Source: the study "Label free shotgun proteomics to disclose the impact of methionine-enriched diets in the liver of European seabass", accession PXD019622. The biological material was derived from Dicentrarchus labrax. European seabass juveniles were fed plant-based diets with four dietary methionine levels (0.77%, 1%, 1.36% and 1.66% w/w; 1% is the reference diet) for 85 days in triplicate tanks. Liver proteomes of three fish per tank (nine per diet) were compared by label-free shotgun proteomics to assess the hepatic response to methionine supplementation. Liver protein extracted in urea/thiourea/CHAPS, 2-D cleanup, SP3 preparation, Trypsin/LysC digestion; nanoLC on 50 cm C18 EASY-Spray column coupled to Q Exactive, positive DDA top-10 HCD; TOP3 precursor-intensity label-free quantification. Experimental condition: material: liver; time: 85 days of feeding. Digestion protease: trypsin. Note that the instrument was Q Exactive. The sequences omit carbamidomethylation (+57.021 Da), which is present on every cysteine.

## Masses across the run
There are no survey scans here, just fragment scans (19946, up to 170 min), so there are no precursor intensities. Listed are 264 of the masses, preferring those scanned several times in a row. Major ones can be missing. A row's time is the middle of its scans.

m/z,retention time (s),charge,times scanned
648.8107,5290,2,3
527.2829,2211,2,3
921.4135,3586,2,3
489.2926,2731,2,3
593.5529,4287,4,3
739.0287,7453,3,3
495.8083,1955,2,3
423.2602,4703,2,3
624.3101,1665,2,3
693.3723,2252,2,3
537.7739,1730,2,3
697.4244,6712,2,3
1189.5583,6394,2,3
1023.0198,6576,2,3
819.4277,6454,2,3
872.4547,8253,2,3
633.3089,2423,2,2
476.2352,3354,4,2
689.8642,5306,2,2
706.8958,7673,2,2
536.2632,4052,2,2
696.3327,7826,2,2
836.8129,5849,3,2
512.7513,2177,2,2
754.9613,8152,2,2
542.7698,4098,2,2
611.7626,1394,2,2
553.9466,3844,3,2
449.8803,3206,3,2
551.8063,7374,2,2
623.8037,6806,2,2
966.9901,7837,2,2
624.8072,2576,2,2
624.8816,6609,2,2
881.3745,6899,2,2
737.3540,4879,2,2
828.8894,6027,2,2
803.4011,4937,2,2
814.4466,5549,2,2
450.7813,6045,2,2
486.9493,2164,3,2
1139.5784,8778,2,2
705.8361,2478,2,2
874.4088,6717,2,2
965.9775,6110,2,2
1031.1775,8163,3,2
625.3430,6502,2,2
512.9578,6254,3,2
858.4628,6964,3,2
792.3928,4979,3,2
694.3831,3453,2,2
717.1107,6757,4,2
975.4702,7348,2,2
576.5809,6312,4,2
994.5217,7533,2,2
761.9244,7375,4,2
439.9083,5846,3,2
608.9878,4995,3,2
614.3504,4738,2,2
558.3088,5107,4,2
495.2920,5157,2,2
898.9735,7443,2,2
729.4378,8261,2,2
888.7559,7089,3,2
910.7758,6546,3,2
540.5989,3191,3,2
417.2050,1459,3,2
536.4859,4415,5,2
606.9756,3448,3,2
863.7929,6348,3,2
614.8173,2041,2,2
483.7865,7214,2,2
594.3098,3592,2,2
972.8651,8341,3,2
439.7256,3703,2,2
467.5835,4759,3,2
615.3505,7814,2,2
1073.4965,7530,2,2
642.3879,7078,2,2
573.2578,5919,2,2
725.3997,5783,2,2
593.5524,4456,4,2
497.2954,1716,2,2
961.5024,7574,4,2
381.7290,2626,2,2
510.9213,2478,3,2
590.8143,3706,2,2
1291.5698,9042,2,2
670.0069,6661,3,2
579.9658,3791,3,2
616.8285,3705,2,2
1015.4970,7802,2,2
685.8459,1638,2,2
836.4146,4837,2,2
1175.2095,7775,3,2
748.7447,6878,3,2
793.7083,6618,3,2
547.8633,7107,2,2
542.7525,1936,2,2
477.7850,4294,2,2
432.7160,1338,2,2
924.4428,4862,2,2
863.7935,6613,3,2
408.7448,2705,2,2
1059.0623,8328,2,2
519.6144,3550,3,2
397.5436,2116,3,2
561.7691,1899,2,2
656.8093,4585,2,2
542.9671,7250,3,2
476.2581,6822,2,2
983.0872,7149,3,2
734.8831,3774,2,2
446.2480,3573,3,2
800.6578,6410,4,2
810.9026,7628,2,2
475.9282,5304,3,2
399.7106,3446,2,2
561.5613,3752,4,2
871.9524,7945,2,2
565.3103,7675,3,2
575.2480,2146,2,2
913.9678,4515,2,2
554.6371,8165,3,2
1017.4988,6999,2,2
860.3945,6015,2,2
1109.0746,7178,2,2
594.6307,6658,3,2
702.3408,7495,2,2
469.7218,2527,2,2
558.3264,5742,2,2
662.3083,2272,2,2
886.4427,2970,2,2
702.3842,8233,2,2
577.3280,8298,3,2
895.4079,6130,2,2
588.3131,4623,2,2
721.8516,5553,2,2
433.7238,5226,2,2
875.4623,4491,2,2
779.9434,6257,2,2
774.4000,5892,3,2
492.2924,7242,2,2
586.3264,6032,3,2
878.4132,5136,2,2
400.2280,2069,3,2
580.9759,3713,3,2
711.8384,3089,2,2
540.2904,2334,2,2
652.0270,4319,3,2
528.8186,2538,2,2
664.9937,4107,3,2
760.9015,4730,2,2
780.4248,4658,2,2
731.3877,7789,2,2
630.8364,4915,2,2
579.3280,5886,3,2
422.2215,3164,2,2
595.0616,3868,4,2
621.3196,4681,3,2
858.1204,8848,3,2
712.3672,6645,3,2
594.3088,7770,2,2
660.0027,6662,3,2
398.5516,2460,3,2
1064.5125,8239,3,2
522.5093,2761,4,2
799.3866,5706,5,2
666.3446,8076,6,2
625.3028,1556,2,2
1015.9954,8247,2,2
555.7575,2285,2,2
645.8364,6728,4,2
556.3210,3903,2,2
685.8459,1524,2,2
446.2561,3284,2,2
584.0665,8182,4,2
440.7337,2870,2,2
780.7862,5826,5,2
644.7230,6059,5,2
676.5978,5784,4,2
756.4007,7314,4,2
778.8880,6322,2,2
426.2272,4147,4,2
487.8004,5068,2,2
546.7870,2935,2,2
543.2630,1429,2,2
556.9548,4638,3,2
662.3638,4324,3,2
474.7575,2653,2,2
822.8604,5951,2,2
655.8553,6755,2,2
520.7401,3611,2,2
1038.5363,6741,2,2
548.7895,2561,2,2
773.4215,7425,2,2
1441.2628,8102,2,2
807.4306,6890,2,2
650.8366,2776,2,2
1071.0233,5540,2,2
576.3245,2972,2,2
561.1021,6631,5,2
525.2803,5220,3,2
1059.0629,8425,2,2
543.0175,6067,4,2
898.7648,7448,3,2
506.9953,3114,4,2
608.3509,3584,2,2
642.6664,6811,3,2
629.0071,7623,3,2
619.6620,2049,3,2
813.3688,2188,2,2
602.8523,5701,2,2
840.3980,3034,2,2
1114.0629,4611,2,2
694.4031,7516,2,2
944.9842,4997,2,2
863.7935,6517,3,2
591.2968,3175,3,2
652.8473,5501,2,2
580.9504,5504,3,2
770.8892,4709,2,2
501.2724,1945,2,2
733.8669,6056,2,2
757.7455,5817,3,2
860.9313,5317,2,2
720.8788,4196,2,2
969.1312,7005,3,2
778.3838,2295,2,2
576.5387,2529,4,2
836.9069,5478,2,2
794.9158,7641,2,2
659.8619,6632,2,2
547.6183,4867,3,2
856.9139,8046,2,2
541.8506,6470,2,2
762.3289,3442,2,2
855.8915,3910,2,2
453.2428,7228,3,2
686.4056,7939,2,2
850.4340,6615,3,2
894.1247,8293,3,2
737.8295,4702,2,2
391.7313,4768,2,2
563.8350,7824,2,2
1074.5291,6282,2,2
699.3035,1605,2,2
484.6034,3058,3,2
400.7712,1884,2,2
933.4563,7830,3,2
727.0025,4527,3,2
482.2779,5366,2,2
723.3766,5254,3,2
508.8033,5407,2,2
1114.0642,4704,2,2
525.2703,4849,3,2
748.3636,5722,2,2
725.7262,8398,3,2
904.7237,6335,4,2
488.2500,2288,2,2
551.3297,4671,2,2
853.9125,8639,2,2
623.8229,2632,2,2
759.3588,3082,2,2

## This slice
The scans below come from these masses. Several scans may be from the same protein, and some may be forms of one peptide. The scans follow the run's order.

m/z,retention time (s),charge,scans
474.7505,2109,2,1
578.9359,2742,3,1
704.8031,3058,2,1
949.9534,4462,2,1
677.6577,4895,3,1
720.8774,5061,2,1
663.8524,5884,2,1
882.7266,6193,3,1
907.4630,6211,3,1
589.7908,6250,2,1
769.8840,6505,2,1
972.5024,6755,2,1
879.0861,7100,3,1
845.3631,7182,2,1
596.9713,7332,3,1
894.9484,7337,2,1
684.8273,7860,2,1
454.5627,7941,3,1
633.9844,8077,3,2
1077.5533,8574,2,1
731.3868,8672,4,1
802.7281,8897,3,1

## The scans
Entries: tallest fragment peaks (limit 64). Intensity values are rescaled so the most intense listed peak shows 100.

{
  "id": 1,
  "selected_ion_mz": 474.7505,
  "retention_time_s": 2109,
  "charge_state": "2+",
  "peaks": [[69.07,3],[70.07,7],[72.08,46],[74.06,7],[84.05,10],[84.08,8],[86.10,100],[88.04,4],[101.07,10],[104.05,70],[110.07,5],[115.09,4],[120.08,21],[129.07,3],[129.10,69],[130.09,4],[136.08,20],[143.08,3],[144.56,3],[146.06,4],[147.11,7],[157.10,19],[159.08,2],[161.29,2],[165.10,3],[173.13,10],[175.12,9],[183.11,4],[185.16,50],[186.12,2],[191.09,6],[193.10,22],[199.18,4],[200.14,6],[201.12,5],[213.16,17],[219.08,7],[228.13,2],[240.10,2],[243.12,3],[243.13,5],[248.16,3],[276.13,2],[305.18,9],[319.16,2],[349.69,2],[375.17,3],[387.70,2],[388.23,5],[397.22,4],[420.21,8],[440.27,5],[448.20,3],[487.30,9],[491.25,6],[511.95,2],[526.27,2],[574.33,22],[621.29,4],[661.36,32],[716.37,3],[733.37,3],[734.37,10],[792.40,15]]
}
Best candidate: GVMSSVNVR (0.99)
Protein: Ankyrin repeat and FYVE domain containing 1 (ankfy1, A0A8C4E7S8)
Fragment assignments: imm(V) (72.08), imm(M) (104.05), a2+ (129.10), b2+ (157.10), y1+ (175.12), int(MS-CO) (191.09), int(MS) (219.08), b4+ (375.17), y7-H2O++ (387.70), y3+ (388.23), y4+ (487.30), y5+ (574.33), y6+ (661.36), y7+ (792.40)

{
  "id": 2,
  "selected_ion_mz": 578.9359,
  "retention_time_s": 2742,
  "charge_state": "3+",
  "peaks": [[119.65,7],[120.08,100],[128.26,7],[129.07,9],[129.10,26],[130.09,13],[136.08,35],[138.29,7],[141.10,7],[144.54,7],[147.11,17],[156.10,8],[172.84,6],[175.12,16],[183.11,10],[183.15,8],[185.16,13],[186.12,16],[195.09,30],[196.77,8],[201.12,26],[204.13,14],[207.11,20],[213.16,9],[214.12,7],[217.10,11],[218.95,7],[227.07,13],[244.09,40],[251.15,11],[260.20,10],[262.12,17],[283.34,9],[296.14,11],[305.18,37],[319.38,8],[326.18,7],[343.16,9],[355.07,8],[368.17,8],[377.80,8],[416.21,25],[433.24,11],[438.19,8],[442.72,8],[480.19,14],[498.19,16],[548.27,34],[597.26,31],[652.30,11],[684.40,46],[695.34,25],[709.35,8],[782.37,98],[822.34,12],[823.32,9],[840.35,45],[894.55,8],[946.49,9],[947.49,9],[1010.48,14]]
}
Best candidate: GHTDSVQDISFDQTGK (0.99)
Protein: Lissencephaly-1 homolog (PAFAH1B1, A0A8C4IQD8)
Fragment assignments: imm(F) (120.08), y1-H2O+ (129.10), y1-NH3+ (130.09), y1+ (147.11), int(IS-H2O) (183.11), y2-H2O+ (186.12), b2+ (195.09), int(IS) (201.12), y2+ (204.13), int(QD) (244.09), b3+ (296.14), y3+ (305.18), int(VQD) (343.16), y4-NH3+ (416.21), y4+ (433.24), b5-H2O+ (480.19), b5+ (498.19), y5+ (548.27), b6+ (597.26), y6+ (695.34), y7+ (782.37), b8-H2O+ (822.34), b8-NH3+ (823.32), b8+ (840.35), y9+ (1010.48)

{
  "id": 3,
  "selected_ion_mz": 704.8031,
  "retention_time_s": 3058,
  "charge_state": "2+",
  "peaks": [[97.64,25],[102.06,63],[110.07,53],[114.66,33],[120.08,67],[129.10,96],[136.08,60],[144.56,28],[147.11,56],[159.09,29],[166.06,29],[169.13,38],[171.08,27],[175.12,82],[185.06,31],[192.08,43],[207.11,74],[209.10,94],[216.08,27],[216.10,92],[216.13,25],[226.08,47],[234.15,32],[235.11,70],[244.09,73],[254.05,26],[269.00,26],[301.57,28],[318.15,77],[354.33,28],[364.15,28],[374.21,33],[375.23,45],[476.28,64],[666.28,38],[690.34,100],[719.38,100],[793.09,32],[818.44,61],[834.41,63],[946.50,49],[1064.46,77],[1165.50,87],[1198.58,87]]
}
Best candidate: NETDDDGWTTVR (0.99)
Protein: Eukaryotic translation initiation factor 3 subunit A (EIF3A, A0A8C4EDK6)
Fragment assignments: imm(E) (102.06), imm(W) (159.09), y1+ (175.12), a2+ (216.10), b2-H2O+ (226.08), b2+ (244.09), y3+ (375.23), y4+ (476.28), y6+ (719.38), y7+ (834.41), y9+ (1064.46), y10+ (1165.50)

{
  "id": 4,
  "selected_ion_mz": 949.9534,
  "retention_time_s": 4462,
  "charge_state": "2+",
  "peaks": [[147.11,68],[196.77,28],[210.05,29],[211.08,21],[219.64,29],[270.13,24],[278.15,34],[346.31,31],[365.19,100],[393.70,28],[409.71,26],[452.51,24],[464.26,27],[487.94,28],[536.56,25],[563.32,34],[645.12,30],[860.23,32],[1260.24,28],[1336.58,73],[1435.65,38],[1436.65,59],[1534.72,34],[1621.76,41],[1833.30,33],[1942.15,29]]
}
Best candidate: LAEQAERYDEMVVSMK (0.90)
Protein: 14-3-3 protein epsilon (ywhae1, A0A8P4GQE6)
Fragment assignments: y1+ (147.11), y2+ (278.15), y3+ (365.19), y4+ (464.26), y5+ (563.32), b11+ (1336.58), b12+ (1435.65), b12+ iso1 (1436.65), b13+ (1534.72), b14+ (1621.76)

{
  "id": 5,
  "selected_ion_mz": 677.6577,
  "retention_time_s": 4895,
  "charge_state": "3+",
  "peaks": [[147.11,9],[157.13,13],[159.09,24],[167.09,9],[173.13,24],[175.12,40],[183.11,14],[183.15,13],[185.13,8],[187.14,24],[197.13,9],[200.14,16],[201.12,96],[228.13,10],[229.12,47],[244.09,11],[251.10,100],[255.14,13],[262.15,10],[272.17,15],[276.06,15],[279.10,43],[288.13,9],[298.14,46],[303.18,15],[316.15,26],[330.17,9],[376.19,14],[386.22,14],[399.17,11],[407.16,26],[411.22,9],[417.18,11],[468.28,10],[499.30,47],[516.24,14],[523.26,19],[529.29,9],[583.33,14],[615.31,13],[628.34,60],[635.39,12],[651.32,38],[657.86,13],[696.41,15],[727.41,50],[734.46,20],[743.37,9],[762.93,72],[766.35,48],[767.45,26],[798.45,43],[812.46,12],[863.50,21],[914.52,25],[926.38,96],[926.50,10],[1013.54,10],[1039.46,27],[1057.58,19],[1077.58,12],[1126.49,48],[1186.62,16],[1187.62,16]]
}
Best candidate: WTEVVQDCSQAVELNPR (0.99)
Protein: Mitochondrial import receptor subunit TOM70 (A0A8C4GQS6)
Fragment assignments: imm(W) (159.09), y1+ (175.12), y2-NH3+ (255.14), y2+ (272.17), b2+ (288.13), int(TEV) (330.17), y3+ (386.22), b3-H2O+ (399.17), b3+ (417.18), y4+ (499.30), b4+ (516.24), b5+ (615.31), y5+ (628.34), y6+ (727.41), b6+ (743.37), y7+ (798.45), y8+ (926.50), y9+ (1013.54)

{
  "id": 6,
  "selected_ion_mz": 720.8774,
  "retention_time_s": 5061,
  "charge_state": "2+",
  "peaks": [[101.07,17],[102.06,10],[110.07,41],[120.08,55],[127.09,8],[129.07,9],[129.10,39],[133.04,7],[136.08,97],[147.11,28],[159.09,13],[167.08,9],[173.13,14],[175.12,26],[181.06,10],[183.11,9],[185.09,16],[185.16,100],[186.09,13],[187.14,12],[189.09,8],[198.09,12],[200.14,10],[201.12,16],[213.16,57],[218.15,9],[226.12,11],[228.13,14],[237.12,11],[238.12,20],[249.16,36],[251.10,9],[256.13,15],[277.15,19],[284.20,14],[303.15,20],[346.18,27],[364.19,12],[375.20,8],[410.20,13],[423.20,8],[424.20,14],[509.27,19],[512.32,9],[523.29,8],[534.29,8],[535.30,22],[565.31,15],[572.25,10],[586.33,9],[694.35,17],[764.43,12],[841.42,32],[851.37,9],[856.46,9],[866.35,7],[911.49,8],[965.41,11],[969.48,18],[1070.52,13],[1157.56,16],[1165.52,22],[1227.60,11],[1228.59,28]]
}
Best candidate: VLASTQFEATFAR (0.99)
Protein: Aminopeptidase (erap1b, A0A8C4HL08)
Fragment assignments: imm(Q) (101.07), imm(E) (102.06), imm(F) (120.08), y1+ (175.12), a2+ (185.16), b2+ (213.16), b3+ (284.20), y5+ (565.31), y6+ (694.35), y7+ (841.42), y8+ (969.48), y9+ (1070.52), y10+ (1157.56), y11+ (1228.59)

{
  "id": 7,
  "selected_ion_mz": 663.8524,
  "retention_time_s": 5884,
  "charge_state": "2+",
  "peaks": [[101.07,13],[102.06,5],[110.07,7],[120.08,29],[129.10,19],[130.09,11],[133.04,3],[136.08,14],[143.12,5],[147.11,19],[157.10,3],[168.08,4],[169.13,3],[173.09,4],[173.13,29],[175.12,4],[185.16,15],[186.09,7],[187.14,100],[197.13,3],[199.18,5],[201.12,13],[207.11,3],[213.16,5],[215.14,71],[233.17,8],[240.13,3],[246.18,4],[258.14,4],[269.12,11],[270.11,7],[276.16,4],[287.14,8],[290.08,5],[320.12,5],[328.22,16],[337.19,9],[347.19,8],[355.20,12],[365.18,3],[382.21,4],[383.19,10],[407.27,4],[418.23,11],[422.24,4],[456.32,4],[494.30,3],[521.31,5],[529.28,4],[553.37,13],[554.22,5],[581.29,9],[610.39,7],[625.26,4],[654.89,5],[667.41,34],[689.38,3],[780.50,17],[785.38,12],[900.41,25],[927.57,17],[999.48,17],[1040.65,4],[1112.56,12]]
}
Best candidate: TLLVDGFYAAEK (0.99)
Protein: Trimethyllysine dioxygenase, mitochondrial (tmlhe, A0A8P4FWU6)
Fragment assignments: imm(E) (102.06), imm(F) (120.08), y1-H2O+ (129.10), y1-NH3+ (130.09), imm(Y) (136.08), y1+ (147.11), int(LV-CO) (185.16), a2+ (187.14), b2-H2O+ (197.13), int(LV) (213.16), b2+ (215.14), y2-H2O+ (258.14), y2+ (276.16), int(DGF) (320.12), b3+ (328.22), y3+ (347.19), y4+ (418.23), y5+ (581.29), y7+ (785.38), y8+ (900.41), y9+ (999.48), y10+ (1112.56)
Probably co-isolated: QGTIFLGGPPLVK (2+, m/z 663.89): b2+ (186.09), y2+ (246.18), b3+ (287.14), y4+ (456.32), y5+ (553.37), y6+ (610.39), y7+ (667.41), y8+ (780.50), y9+ (927.57), y10+ (1040.65)

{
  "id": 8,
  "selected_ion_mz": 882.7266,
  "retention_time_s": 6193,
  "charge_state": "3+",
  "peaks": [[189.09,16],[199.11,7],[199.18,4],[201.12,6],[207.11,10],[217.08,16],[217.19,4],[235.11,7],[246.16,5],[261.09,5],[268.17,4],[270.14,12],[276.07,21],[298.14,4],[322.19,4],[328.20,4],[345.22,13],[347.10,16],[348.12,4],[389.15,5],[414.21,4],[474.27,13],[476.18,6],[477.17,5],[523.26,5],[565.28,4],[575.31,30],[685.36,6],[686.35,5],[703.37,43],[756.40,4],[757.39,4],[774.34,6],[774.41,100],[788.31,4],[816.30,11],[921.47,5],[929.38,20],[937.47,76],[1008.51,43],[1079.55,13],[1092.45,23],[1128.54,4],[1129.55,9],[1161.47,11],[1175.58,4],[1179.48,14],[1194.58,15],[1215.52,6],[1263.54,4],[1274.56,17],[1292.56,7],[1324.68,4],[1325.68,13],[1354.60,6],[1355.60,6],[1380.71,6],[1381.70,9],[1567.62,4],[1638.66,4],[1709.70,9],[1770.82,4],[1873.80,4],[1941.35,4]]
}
Best candidate: SEMEMAHLYSLCDAAYAQTEVAR (0.99)
Protein: Mitochondrial import receptor subunit TOM70 (A0A8C4GQS6)
Fragment assignments: a2+ (189.09), int(SL) (201.12), int(AY-CO) (207.11), b2+ (217.08), int(AY) (235.11), y2+ (246.16), int(EM) (261.09), int(CD) (276.07), int(AHL) (322.19), y3-NH3+ (328.20), y3+ (345.22), int(CDA) (347.10), b3+ (348.12), int(LCD) (389.15), int(HLY) (414.21), y4+ (474.27), int(SLCD) (476.18), b4+ (477.17), y5+ (575.31), y6-H2O+ (685.36), y6-NH3+ (686.35), y6+ (703.37), y7-H2O+ (756.40), y7-NH3+ (757.39), y7+ (774.41), a7+ (788.31), b7+ (816.30), b8+ (929.38), y8+ (937.47), y9+ (1008.51), y10+ (1079.55), b9+ (1092.45), b10-H2O+ (1161.47), b10+ (1179.48), y11+ (1194.58), b11-H2O+ (1274.56), b11+ (1292.56), y12+ (1354.60), y12+ iso1 (1355.60), b13+ (1567.62), b14+ (1638.66), b15+ (1709.70)

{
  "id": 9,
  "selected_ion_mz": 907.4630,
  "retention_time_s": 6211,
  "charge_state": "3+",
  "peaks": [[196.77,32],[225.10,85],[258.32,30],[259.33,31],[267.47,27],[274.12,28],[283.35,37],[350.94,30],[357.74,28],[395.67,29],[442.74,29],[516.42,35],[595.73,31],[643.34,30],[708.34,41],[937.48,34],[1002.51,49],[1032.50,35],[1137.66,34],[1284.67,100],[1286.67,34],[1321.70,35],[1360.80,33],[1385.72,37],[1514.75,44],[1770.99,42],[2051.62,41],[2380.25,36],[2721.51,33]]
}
Best candidate: HSAQVNAATVGAVETPLHLVCSFSPK (0.60)
Protein: Ankyrin repeat and FYVE domain containing 1 (ankfy1, A0A8C4E7S8), if the peptide is right
Fragment assignments: b2+ (225.10), b7+ (708.34), y8+ (937.48), y11+ (1284.67), y12+ (1385.72), y13+ (1514.75)

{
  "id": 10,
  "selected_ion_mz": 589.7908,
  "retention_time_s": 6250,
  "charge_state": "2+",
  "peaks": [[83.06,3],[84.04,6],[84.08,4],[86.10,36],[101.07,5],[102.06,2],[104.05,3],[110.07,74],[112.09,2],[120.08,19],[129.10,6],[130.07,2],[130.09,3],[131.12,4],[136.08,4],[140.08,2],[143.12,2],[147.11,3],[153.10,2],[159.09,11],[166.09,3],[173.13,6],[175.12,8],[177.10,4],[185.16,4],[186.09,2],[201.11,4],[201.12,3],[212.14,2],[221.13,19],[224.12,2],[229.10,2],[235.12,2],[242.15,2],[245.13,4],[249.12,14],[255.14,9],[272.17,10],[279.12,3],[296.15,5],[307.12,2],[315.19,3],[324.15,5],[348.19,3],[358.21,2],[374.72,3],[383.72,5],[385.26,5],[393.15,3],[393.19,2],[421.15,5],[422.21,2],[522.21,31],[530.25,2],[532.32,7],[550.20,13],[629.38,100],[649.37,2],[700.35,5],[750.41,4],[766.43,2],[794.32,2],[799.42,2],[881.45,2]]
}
Best candidate: (pyro)-QDWHPFLPR (0.99)
Protein: Phospholipid scramblase (LOC127379498, A0A8P4JZE7)
Fragment assignments: a1+ (84.04), imm(L/I) (86.10), imm(Q) (101.07), imm(H) (110.07), imm(R-NH3) (112.09), imm(F) (120.08), imm(W) (159.09), y1+ (175.12), int(HP) (235.12), int(PF) (245.13), y2-NH3+ (255.14), y2+ (272.17), int(WH-CO) (296.15), y5++ (315.19), int(WH) (324.15), int(PFL) (358.21), y6++ (383.72), y3+ (385.26), a4+ (522.21), y4+ (532.32), b4+ (550.20), y5+ (629.38), y6+ (766.43), b6+ (794.32)

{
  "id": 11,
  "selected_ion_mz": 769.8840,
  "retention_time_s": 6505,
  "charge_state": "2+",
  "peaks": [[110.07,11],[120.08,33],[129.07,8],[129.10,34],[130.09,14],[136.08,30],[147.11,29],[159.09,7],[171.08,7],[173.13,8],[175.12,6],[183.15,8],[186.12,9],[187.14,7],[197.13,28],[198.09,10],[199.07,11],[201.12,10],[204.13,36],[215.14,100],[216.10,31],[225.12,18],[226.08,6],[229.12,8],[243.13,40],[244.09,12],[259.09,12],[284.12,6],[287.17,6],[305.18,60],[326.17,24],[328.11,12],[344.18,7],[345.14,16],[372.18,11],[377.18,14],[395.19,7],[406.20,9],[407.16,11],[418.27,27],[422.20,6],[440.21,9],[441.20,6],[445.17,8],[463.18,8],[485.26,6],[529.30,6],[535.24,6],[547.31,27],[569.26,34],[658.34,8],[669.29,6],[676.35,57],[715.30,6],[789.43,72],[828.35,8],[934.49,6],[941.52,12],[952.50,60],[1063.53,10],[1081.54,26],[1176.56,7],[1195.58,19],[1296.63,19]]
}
Best candidate: ELTNEYLEELTGK (0.99)
Protein: RNA helicase (dhx58, A0A8C4NUI7)
Fragment assignments: y1-H2O+ (129.10), y1-NH3+ (130.09), imm(Y) (136.08), y1+ (147.11), y2-H2O+ (186.12), int(TN-H2O) (198.09), y2+ (204.13), a2+ (215.14), int(TN) (216.10), b2-H2O+ (225.12), int(NE-H2O) (226.08), b2+ (243.13), int(NE) (244.09), int(EE) (259.09), y3-H2O+ (287.17), y3+ (305.18), b3-H2O+ (326.17), b3+ (344.18), int(TNE) (345.14), int(LEE) (372.18), int(EYL) (406.20), int(NEY) (407.16), y4+ (418.27), b4-H2O+ (440.21), b4-NH3+ (441.20), int(LEEL) (485.26), y5-H2O+ (529.30), int(EYLE) (535.24), y5+ (547.31), b5-H2O+ (569.26), y6-H2O+ (658.34), y6+ (676.35), y7+ (789.43), y8-H2O+ (934.49), y8+ (952.50), y9-H2O+ (1063.53), y9+ (1081.54), y10+ (1195.58), y11+ (1296.63)

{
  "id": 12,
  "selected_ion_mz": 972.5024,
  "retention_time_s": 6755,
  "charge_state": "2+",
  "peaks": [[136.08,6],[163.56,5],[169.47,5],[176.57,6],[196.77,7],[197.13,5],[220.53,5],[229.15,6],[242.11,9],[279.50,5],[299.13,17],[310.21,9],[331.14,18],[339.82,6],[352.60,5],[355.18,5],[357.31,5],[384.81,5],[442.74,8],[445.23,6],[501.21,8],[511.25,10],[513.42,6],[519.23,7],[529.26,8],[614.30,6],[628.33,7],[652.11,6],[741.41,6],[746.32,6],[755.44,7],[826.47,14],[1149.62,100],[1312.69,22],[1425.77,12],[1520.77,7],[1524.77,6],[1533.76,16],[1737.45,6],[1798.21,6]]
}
Best candidate: STCGLLYPPEAPELQIR (0.90)
Protein: Trafficking protein particle complex subunit 8 (trappc8, A0A8C4HW93)
Fragment assignments: imm(Y) (136.08), int(CGL) (331.14), b5-H2O+ (501.21), b5+ (519.23), b6-H2O+ (614.30), y6+ (755.44), y7+ (826.47), y10+ (1149.62), y11+ (1312.69), y12+ (1425.77)

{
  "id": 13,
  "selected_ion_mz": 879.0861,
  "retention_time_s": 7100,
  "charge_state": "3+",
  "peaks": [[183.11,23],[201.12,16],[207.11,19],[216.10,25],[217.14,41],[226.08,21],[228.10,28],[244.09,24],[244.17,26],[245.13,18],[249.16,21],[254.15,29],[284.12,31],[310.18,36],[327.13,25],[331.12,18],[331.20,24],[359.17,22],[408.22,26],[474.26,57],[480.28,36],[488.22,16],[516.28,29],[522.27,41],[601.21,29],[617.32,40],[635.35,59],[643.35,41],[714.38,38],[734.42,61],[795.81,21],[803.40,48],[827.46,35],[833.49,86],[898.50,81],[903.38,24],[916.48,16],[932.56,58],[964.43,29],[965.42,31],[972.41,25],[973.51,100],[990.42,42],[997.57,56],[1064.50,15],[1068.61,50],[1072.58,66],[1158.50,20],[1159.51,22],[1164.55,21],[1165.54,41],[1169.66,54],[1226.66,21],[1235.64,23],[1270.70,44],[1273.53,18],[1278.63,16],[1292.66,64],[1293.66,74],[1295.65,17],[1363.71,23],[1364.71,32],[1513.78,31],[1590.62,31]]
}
Best candidate: IYSHEGTDSPADSDDIVVVLNNFK (0.90)
Protein: UDP-glucose ceramide glucosyltransferase-like 1 (uggt1, A0A8C4EPA9)
Fragment assignments: a2+ (249.16), int(PAD) (284.12), y3+ (408.22), y4+ (522.27), int(PADSDD) (601.21), y5+ (635.35), y6+ (734.42), b15++ (795.81), y7+ (833.49), b8+ (903.38), y8+ (932.56), b9-H2O+ (972.41), b9+ (990.42), b11+ (1158.50), b11+ iso1 (1159.51), b12+ (1273.53), b15+ (1590.62)
Probably co-isolated: GTSFAGYVGLWTGQSPK (2+, m/z 878.44): y2+ (244.17), y3+ (331.20), y5+ (516.28), y6+ (617.32), y7+ (803.40), y8+ (916.48), y9+ (973.51), y10+ (1072.58), y11+ (1235.64), y12+ (1292.66), y13+ (1363.71)

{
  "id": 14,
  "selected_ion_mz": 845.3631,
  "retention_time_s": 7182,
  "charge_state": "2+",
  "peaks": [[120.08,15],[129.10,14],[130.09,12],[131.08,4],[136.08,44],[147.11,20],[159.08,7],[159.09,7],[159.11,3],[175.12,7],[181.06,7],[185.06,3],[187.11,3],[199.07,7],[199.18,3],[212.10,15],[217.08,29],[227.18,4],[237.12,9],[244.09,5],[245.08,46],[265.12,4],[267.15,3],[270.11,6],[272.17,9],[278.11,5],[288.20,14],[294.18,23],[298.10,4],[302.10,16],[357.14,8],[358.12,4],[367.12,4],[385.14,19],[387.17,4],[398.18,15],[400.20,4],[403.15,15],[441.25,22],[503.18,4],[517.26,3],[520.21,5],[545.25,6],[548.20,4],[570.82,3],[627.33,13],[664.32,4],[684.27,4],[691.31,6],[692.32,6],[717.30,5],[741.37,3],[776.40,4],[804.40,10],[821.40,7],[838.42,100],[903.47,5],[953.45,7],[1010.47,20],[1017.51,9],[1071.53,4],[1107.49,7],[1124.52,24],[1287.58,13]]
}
Best candidate: DEGTYNGDPNWFFK (0.99)
Protein: Transgelin (tagln, A0A8P4GMC9)
Fragment assignments: imm(F) (120.08), y1-H2O+ (129.10), y1-NH3+ (130.09), int(GT-CO) (131.08), imm(Y) (136.08), y1+ (147.11), int(GT) (159.08), imm(W) (159.09), int(PN) (212.10), a2+ (217.08), int(TY-CO) (237.12), b2+ (245.08), int(TY) (265.12), int(GDP) (270.11), int(YN) (278.11), y2+ (294.18), b3+ (302.10), b4-H2O+ (385.14), int(PNW) (398.18), b4+ (403.15), y3+ (441.25), int(PNWF) (545.25), b5-H2O+ (548.20), y4+ (627.33), int(PNWFF) (692.32), y5+ (741.37), y6-NH3+ (821.40), y6+ (838.42), y7+ (953.45), y8+ (1010.47), y9-NH3+ (1107.49), y9+ (1124.52), y10+ (1287.58)

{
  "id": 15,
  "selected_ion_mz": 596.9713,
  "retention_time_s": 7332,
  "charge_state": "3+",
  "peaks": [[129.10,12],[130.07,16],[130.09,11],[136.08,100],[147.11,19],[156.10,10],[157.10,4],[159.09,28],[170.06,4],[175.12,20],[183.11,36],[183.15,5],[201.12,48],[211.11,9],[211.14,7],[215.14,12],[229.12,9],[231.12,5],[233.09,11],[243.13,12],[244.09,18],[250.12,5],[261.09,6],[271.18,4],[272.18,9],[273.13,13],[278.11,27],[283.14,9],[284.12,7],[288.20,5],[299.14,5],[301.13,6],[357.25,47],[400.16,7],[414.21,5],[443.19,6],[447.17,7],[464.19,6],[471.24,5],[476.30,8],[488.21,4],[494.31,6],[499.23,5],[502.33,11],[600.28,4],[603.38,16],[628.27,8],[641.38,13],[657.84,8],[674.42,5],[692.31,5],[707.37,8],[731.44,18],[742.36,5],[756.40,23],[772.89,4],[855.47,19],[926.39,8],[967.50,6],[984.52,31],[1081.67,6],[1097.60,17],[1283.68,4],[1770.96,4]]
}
Best candidate: EVYNWLEVDFHPLK (0.99)
Protein: Eukaryotic translation initiation factor 3 subunit A (EIF3A, A0A8C4EDK6)
Fragment assignments: y1-H2O+ (129.10), y1-NH3+ (130.09), imm(Y) (136.08), y1+ (147.11), imm(W) (159.09), int(PL-CO) (183.15), a2+ (201.12), b2-H2O+ (211.11), int(PL) (211.14), int(LE-CO) (215.14), b2+ (229.12), int(LE) (243.13), int(YN-CO) (250.12), int(NW-CO) (273.13), int(YN) (278.11), int(NW) (301.13), y3+ (357.25), int(DFH) (400.16), int(NWL) (414.21), int(YNW) (464.19), y4-H2O+ (476.30), b4-H2O+ (488.21), y4+ (494.31), int(VDFH) (499.23), y5+ (641.38), b5+ (692.31), y6+ (756.40), y7+ (855.47), y8+ (984.52), y9+ (1097.60), y10+ (1283.68)

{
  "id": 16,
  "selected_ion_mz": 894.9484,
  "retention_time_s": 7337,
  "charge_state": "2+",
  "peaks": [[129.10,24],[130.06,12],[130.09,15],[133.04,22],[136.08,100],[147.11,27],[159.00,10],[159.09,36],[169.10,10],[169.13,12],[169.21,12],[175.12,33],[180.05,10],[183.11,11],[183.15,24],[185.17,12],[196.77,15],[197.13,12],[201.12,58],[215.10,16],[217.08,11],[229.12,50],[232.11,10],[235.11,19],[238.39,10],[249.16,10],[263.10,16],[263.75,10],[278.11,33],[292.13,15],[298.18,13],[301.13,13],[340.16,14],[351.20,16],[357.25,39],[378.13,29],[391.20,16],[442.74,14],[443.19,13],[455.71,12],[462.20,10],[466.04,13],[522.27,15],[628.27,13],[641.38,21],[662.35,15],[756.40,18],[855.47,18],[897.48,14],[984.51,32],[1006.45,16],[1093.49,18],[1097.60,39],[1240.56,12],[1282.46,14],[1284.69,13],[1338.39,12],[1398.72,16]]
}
The same neutral mass as scan 15, in a different charge state and at about the same time. Recurring here: scan 15's b2+, y1+, y3+, y5+, y6+, y7+, y8+ and y9+.
Best candidate: EVYNWLEVDFHPLK (0.99)
Protein: Eukaryotic translation initiation factor 3 subunit A (EIF3A, A0A8C4EDK6)
Fragment assignments: y1-H2O+ (129.10), y1-NH3+ (130.09), imm(Y) (136.08), y1+ (147.11), imm(W) (159.09), a2+ (201.12), b2+ (229.12), y3+ (357.25), y5+ (641.38), y6+ (756.40), y7+ (855.47), y8+ (984.51), y9+ (1097.60)

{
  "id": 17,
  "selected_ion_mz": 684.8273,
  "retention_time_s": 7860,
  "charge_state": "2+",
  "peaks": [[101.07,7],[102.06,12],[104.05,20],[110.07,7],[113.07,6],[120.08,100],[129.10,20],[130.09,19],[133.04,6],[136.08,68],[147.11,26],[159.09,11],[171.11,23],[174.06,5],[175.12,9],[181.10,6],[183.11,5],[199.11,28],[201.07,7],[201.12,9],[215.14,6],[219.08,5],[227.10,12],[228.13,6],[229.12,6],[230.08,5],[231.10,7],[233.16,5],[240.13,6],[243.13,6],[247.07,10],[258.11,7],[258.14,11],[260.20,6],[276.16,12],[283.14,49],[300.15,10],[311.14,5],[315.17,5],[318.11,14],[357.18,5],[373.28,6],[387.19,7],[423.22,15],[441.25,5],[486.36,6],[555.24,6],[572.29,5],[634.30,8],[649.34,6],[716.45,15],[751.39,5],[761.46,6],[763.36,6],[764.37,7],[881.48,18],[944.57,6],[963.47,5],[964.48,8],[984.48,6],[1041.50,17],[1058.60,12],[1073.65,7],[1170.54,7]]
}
Best candidate: TPEGWDFLFEK (0.99)
Protein: Aminopeptidase (erap1b, A0A8C4HL08)
Fragment assignments: imm(E) (102.06), imm(F) (120.08), y1-H2O+ (129.10), y1-NH3+ (130.09), y1+ (147.11), imm(W) (159.09), a2+ (171.11), b2-H2O+ (181.10), b2+ (199.11), y2-H2O+ (258.14), y2+ (276.16), a3+ (300.15), y3+ (423.22), y10++ (634.30), y7+ (984.48), y8+ (1041.50), y9+ (1170.54)
Probably co-isolated: FYNDLTEILLK (2+, m/z 684.87): y2+ (260.20), b2+ (311.14), y3+ (373.28), y4+ (486.36), y6+ (716.45), y8+ (944.57), y9+ (1058.60)

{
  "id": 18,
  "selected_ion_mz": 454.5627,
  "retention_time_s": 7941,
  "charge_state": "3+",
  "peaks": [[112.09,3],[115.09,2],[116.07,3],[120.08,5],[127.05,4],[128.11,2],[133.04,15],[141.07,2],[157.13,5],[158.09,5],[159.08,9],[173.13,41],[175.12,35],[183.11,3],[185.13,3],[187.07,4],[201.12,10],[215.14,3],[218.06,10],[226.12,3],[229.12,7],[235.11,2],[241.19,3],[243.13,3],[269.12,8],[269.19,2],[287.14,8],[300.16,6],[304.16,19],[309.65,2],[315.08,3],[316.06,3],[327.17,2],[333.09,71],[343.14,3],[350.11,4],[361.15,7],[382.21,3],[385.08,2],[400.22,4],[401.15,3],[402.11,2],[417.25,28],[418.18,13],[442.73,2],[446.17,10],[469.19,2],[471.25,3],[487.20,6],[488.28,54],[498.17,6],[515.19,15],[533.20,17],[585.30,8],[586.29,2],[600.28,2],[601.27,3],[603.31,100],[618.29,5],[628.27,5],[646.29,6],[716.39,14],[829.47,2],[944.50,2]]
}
Best candidate: SICGDILDALER (0.99)
Protein: 14-3-3 protein epsilon (ywhae1, A0A8P4GQE6)
Fragment assignments: imm(R-NH3) (112.09), imm(C(cam)) (133.04), int(AL-CO) (157.13), y1-NH3+ (158.09), int(DA-CO) (159.08), a2+ (173.13), y1+ (175.12), b2-H2O+ (183.11), int(AL) (185.13), int(DA) (187.07), b2+ (201.12), int(LE-CO) (215.14), int(CG) (218.06), int(DI) (229.12), int(LE) (243.13), y2-NH3+ (287.14), int(LDA) (300.16), y2+ (304.16), int(CGD) (333.09), b3-H2O+ (343.14), b3+ (361.15), y3-NH3+ (400.22), y3+ (417.25), b4+ (418.18), int(ICGD) (446.17), y4-NH3+ (471.25), y4+ (488.28), b5-H2O+ (515.19), b5+ (533.20), y5-H2O+ (585.30), y5-NH3+ (586.29), y5+ (603.31), a6+ (618.29), b6-H2O+ (628.27), b6+ (646.29), y6+ (716.39), y7+ (829.47), y8+ (944.50)

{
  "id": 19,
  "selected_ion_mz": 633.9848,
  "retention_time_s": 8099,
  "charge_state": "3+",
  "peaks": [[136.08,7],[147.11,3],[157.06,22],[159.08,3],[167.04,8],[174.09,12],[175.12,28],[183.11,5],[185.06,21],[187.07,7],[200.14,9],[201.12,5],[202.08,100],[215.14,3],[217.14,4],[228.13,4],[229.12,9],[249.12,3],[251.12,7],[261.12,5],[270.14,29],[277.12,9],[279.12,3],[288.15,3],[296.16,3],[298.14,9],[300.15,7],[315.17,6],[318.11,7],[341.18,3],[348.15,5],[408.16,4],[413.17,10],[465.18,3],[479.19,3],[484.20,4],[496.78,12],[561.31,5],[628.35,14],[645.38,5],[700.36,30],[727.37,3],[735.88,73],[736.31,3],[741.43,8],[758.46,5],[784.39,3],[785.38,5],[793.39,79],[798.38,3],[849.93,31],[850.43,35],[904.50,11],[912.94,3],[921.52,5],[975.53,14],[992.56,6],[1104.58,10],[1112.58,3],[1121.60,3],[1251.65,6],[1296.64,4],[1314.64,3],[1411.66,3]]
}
Best candidate: SNIDSMFEAYIANLRR (0.90)
Protein: Type II keratin E3 (E3, E6ZFH2)
Fragment assignments: imm(Y) (136.08), a2+ (174.09), y1+ (175.12), b2-NH3+ (185.06), int(NI-CO) (200.14), int(ID-CO) (201.12), b2+ (202.08), int(NI) (228.13), int(ID) (229.12), int(FE-CO) (249.12), int(MF-CO) (251.12), int(FE) (277.12), int(MF) (279.12), b3-NH3+ (298.14), b3+ (315.17), int(FEA) (348.15), int(MFE) (408.16), b4-NH3+ (413.17), int(MFEA) (479.19), y12-NH3++ (727.37), y12++ (735.88), y13-H2O++ (784.39), y13++ (793.39), y14++ (849.93), y14++ iso1 (850.43)

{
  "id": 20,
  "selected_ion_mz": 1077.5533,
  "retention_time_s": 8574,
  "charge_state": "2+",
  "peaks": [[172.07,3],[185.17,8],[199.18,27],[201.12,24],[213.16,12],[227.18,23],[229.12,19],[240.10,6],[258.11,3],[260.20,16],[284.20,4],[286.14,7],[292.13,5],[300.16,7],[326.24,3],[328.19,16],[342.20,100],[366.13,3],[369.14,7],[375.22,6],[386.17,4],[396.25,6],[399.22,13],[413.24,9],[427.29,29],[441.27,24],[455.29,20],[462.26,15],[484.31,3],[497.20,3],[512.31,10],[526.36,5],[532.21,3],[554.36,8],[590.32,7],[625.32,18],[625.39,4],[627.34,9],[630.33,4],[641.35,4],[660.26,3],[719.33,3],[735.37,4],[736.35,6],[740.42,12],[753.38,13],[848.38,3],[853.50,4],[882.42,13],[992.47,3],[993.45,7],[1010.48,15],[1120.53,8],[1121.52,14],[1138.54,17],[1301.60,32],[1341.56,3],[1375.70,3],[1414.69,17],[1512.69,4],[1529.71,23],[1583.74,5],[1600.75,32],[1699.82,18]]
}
Best candidate: LLDIVADLYQQEQYSDLK (0.99)
Protein: Ankyrin repeat and FYVE domain containing 1 (ankfy1, A0A8C4E7S8)
Fragment assignments: int(IV-CO) (185.17), a2+ (199.18), int(LD-CO) (201.12), int(IV) (213.16), b2+ (227.18), int(LD) (229.12), int(QE-H2O) (240.10), int(QE) (258.11), y2+ (260.20), int(IVA) (284.20), int(VAD) (286.14), int(YQ) (292.13), int(ADL) (300.16), int(DIV) (328.19), b3+ (342.20), int(YSD) (366.13), y3+ (375.22), int(QQE) (386.17), int(DIVA) (399.22), a4+ (427.29), int(LDIV) (441.27), b4+ (455.29), y4+ (462.26), a5+ (526.36), b5+ (554.36), y5+ (625.32), b6+ (625.39), y6-H2O+ (735.37), y6-NH3+ (736.35), b7+ (740.42), y6+ (753.38), b8+ (853.50), y7+ (882.42), y8-H2O+ (992.47), y8-NH3+ (993.45), y8+ (1010.48), y9-H2O+ (1120.53), y9-NH3+ (1121.52), y9+ (1138.54), y10+ (1301.60), y11+ (1414.69), y12-NH3+ (1512.69), y12+ (1529.71), y13-NH3+ (1583.74), y13+ (1600.75), y14+ (1699.82)

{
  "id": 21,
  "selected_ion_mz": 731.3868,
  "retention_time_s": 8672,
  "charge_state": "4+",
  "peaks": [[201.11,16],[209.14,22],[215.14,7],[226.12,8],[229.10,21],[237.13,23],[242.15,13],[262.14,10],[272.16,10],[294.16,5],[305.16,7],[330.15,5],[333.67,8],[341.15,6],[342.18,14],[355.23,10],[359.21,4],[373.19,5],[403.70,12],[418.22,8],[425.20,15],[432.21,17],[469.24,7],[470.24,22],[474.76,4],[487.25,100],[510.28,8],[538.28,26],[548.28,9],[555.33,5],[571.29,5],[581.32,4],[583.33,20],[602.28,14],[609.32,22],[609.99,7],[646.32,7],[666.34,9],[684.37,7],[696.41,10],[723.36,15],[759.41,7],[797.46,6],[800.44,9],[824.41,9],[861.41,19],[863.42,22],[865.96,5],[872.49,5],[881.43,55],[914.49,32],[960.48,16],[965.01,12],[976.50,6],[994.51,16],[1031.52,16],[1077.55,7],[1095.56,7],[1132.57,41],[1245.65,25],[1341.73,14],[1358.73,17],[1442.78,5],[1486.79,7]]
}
Best candidate: HVGMIAGGTGITPMLQLITAVMKDPQDK (0.99)
Protein: NADH-cytochrome b5 reductase (LOC127359285, A0A8C4I1R2)
Fragment assignments: int(PM-CO) (201.11), a2+ (209.14), int(IT) (215.14), int(PQ) (226.12), int(PM) (229.10), b2+ (237.13), int(LQ) (242.15), y2+ (262.14), int(TGI) (272.16), b3+ (294.16), b6++ (305.16), int(TPM) (330.15), b7++ (333.67), int(DPQ) (341.15), int(PML) (342.18), int(LQL) (355.23), int(VMK) (359.21), int(MLQ) (373.19), b9-H2O++ (403.70), b4+ (425.20), b10-H2O++ (432.21), y4-H2O+ (469.24), int(PMLQ) (470.24), y4+ (487.25), a5+ (510.28), b5+ (538.28), b12++ (548.28), a6+ (581.32), int(PMLQL) (583.33), y5+ (602.28), b6+ (609.32), y16+++ (609.99), b7+ (666.34), int(PMLQLI) (696.41), b8+ (723.36), y14++ (800.44), b9+ (824.41), y7+ (861.41), b10-H2O+ (863.42), y15++ (865.96), b10+ (881.43), y16++ (914.49), y8+ (960.48), y17++ (965.01), b11-H2O+ (976.50), b11+ (994.51), y9+ (1031.52), b12-H2O+ (1077.55), b12+ (1095.56), y10+ (1132.57), y11+ (1245.65), y12+ (1358.73), y13+ (1486.79)

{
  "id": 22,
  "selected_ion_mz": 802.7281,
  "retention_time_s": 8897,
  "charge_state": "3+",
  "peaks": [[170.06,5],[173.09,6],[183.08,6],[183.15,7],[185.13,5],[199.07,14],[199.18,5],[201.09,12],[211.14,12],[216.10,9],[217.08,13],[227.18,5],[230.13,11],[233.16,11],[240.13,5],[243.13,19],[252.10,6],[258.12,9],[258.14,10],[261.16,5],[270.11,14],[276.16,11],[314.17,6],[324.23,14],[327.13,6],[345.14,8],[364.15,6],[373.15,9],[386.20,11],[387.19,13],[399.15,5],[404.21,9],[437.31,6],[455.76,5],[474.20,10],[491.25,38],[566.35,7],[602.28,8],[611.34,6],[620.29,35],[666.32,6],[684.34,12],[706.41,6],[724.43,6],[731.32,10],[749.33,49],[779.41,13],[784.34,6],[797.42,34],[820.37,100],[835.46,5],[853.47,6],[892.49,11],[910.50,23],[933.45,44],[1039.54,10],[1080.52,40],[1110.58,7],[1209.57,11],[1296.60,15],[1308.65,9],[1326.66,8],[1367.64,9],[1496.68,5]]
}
Best candidate: WADTPLLLEASEFLAEESQEK (0.99)
Protein: UDP-glucose ceramide glucosyltransferase-like 1 (uggt1, A0A8C4EPA9)
Fragment assignments: int(EA-CO) (173.09), int(EA-H2O) (183.08), int(PL-CO) (183.15), int(LA) (185.13), int(DT-H2O) (199.07), int(LL-CO) (199.18), int(EA) (201.09), int(PL) (211.14), int(SQ) (216.10), int(DT) (217.08), int(LL) (227.18), a2+ (230.13), int(FL-CO) (233.16), int(LE) (243.13), b2+ (258.12), y2-H2O+ (258.14), int(FL) (261.16), y2+ (276.16), int(LEA) (314.17), int(PLL) (324.23), int(ESQ-H2O) (327.13), int(ESQ) (345.14), int(SEF) (364.15), b3+ (373.15), y3-H2O+ (386.20), y3-NH3+ (387.19), y3+ (404.21), int(PLLL) (437.31), b4+ (474.20), y4+ (491.25), int(PLLLE) (566.35), y5-H2O+ (602.28), y5+ (620.29), b6-H2O+ (666.32), b6+ (684.34), y6-H2O+ (731.32), y6+ (749.33), b7-H2O+ (779.41), b7+ (797.42), y7+ (820.37), b8-H2O+ (892.49), b8+ (910.50), y8+ (933.45), b9+ (1039.54), y9+ (1080.52), b10+ (1110.58), y10+ (1209.57), y11+ (1296.60), b12-H2O+ (1308.65), b12+ (1326.66), y12+ (1367.64), y13+ (1496.68)

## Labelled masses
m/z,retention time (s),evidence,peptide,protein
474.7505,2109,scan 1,GVMSSVNVR,ankfy1
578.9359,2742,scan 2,GHTDSVQDISFDQTGK,PAFAH1B1
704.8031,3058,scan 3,NETDDDGWTTVR,EIF3A
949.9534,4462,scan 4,LAEQAERYDEMVVSMK,ywhae1
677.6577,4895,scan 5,WTEVVQDCSQAVELNPR,Mitochondrial import receptor subunit TOM70 (A0A8C4GQS6)
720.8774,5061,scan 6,VLASTQFEATFAR,erap1b
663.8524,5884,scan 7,TLLVDGFYAAEK,tmlhe
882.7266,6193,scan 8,SEMEMAHLYSLCDAAYAQTEVAR,Mitochondrial import receptor subunit TOM70 (A0A8C4GQS6)
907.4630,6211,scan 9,HSAQVNAATVGAVETPLHLVCSFSPK (uncertain),"ankfy1, if the peptide is right"
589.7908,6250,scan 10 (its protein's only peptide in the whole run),(pyro)-QDWHPFLPR,Phospholipid scramblase (A0A8P4JZE7) (rests on one peptide)
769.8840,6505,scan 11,ELTNEYLEELTGK,dhx58
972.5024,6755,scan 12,STCGLLYPPEAPELQIR,trappc8
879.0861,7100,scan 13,IYSHEGTDSPADSDDIVVVLNNFK,uggt1
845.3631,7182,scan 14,DEGTYNGDPNWFFK,tagln
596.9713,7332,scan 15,EVYNWLEVDFHPLK,EIF3A
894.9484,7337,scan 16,EVYNWLEVDFHPLK,EIF3A
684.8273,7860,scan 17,TPEGWDFLFEK,erap1b
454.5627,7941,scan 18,SICGDILDALER,ywhae1
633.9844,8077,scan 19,SNIDSMFEAYIANLRR,Type II keratin E3 (E6ZFH2)
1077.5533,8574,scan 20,LLDIVADLYQQEQYSDLK,ankfy1
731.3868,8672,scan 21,HVGMIAGGTGITPMLQLITAVMKDPQDK,NADH-cytochrome b5 reductase (A0A8C4I1R2)
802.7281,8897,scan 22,WADTPLLLEASEFLAEESQEK,uggt1

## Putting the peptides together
- Scans 1 and 20: 2 peptides of Ankyrin repeat and FYVE domain containing 1 (ankfy1, A0A8C4E7S8). These scans cover residues 57-74 and 160-168 of its 1164 residues. Scan 9 may belong here too.
- Scans 3, 15 and 16: 2 peptides of Eukaryotic translation initiation factor 3 subunit A (EIF3A, A0A8C4EDK6). These scans cover residues 389-402 and 1230-1241 of its 1242 residues.
- Scans 4 and 18: 2 peptides of 14-3-3 protein epsilon (ywhae1, A0A8P4GQE6). These scans cover residues 13-28 and 95-106 of its 255 residues.
- Scans 5 and 8: 2 peptides of Mitochondrial import receptor subunit TOM70 (A0A8C4GQS6). These scans cover residues 138-154 and 546-568 of its 577 residues.
- Scans 6 and 17: 2 peptides of Aminopeptidase (erap1b, A0A8C4HL08). These scans cover residues 158-170 and 792-802 of its 960 residues.
- Scans 13 and 22: 2 peptides of UDP-glucose ceramide glucosyltransferase-like 1 (uggt1, A0A8C4EPA9). These scans cover residues 32-52 and 1124-1147 of its 1493 residues.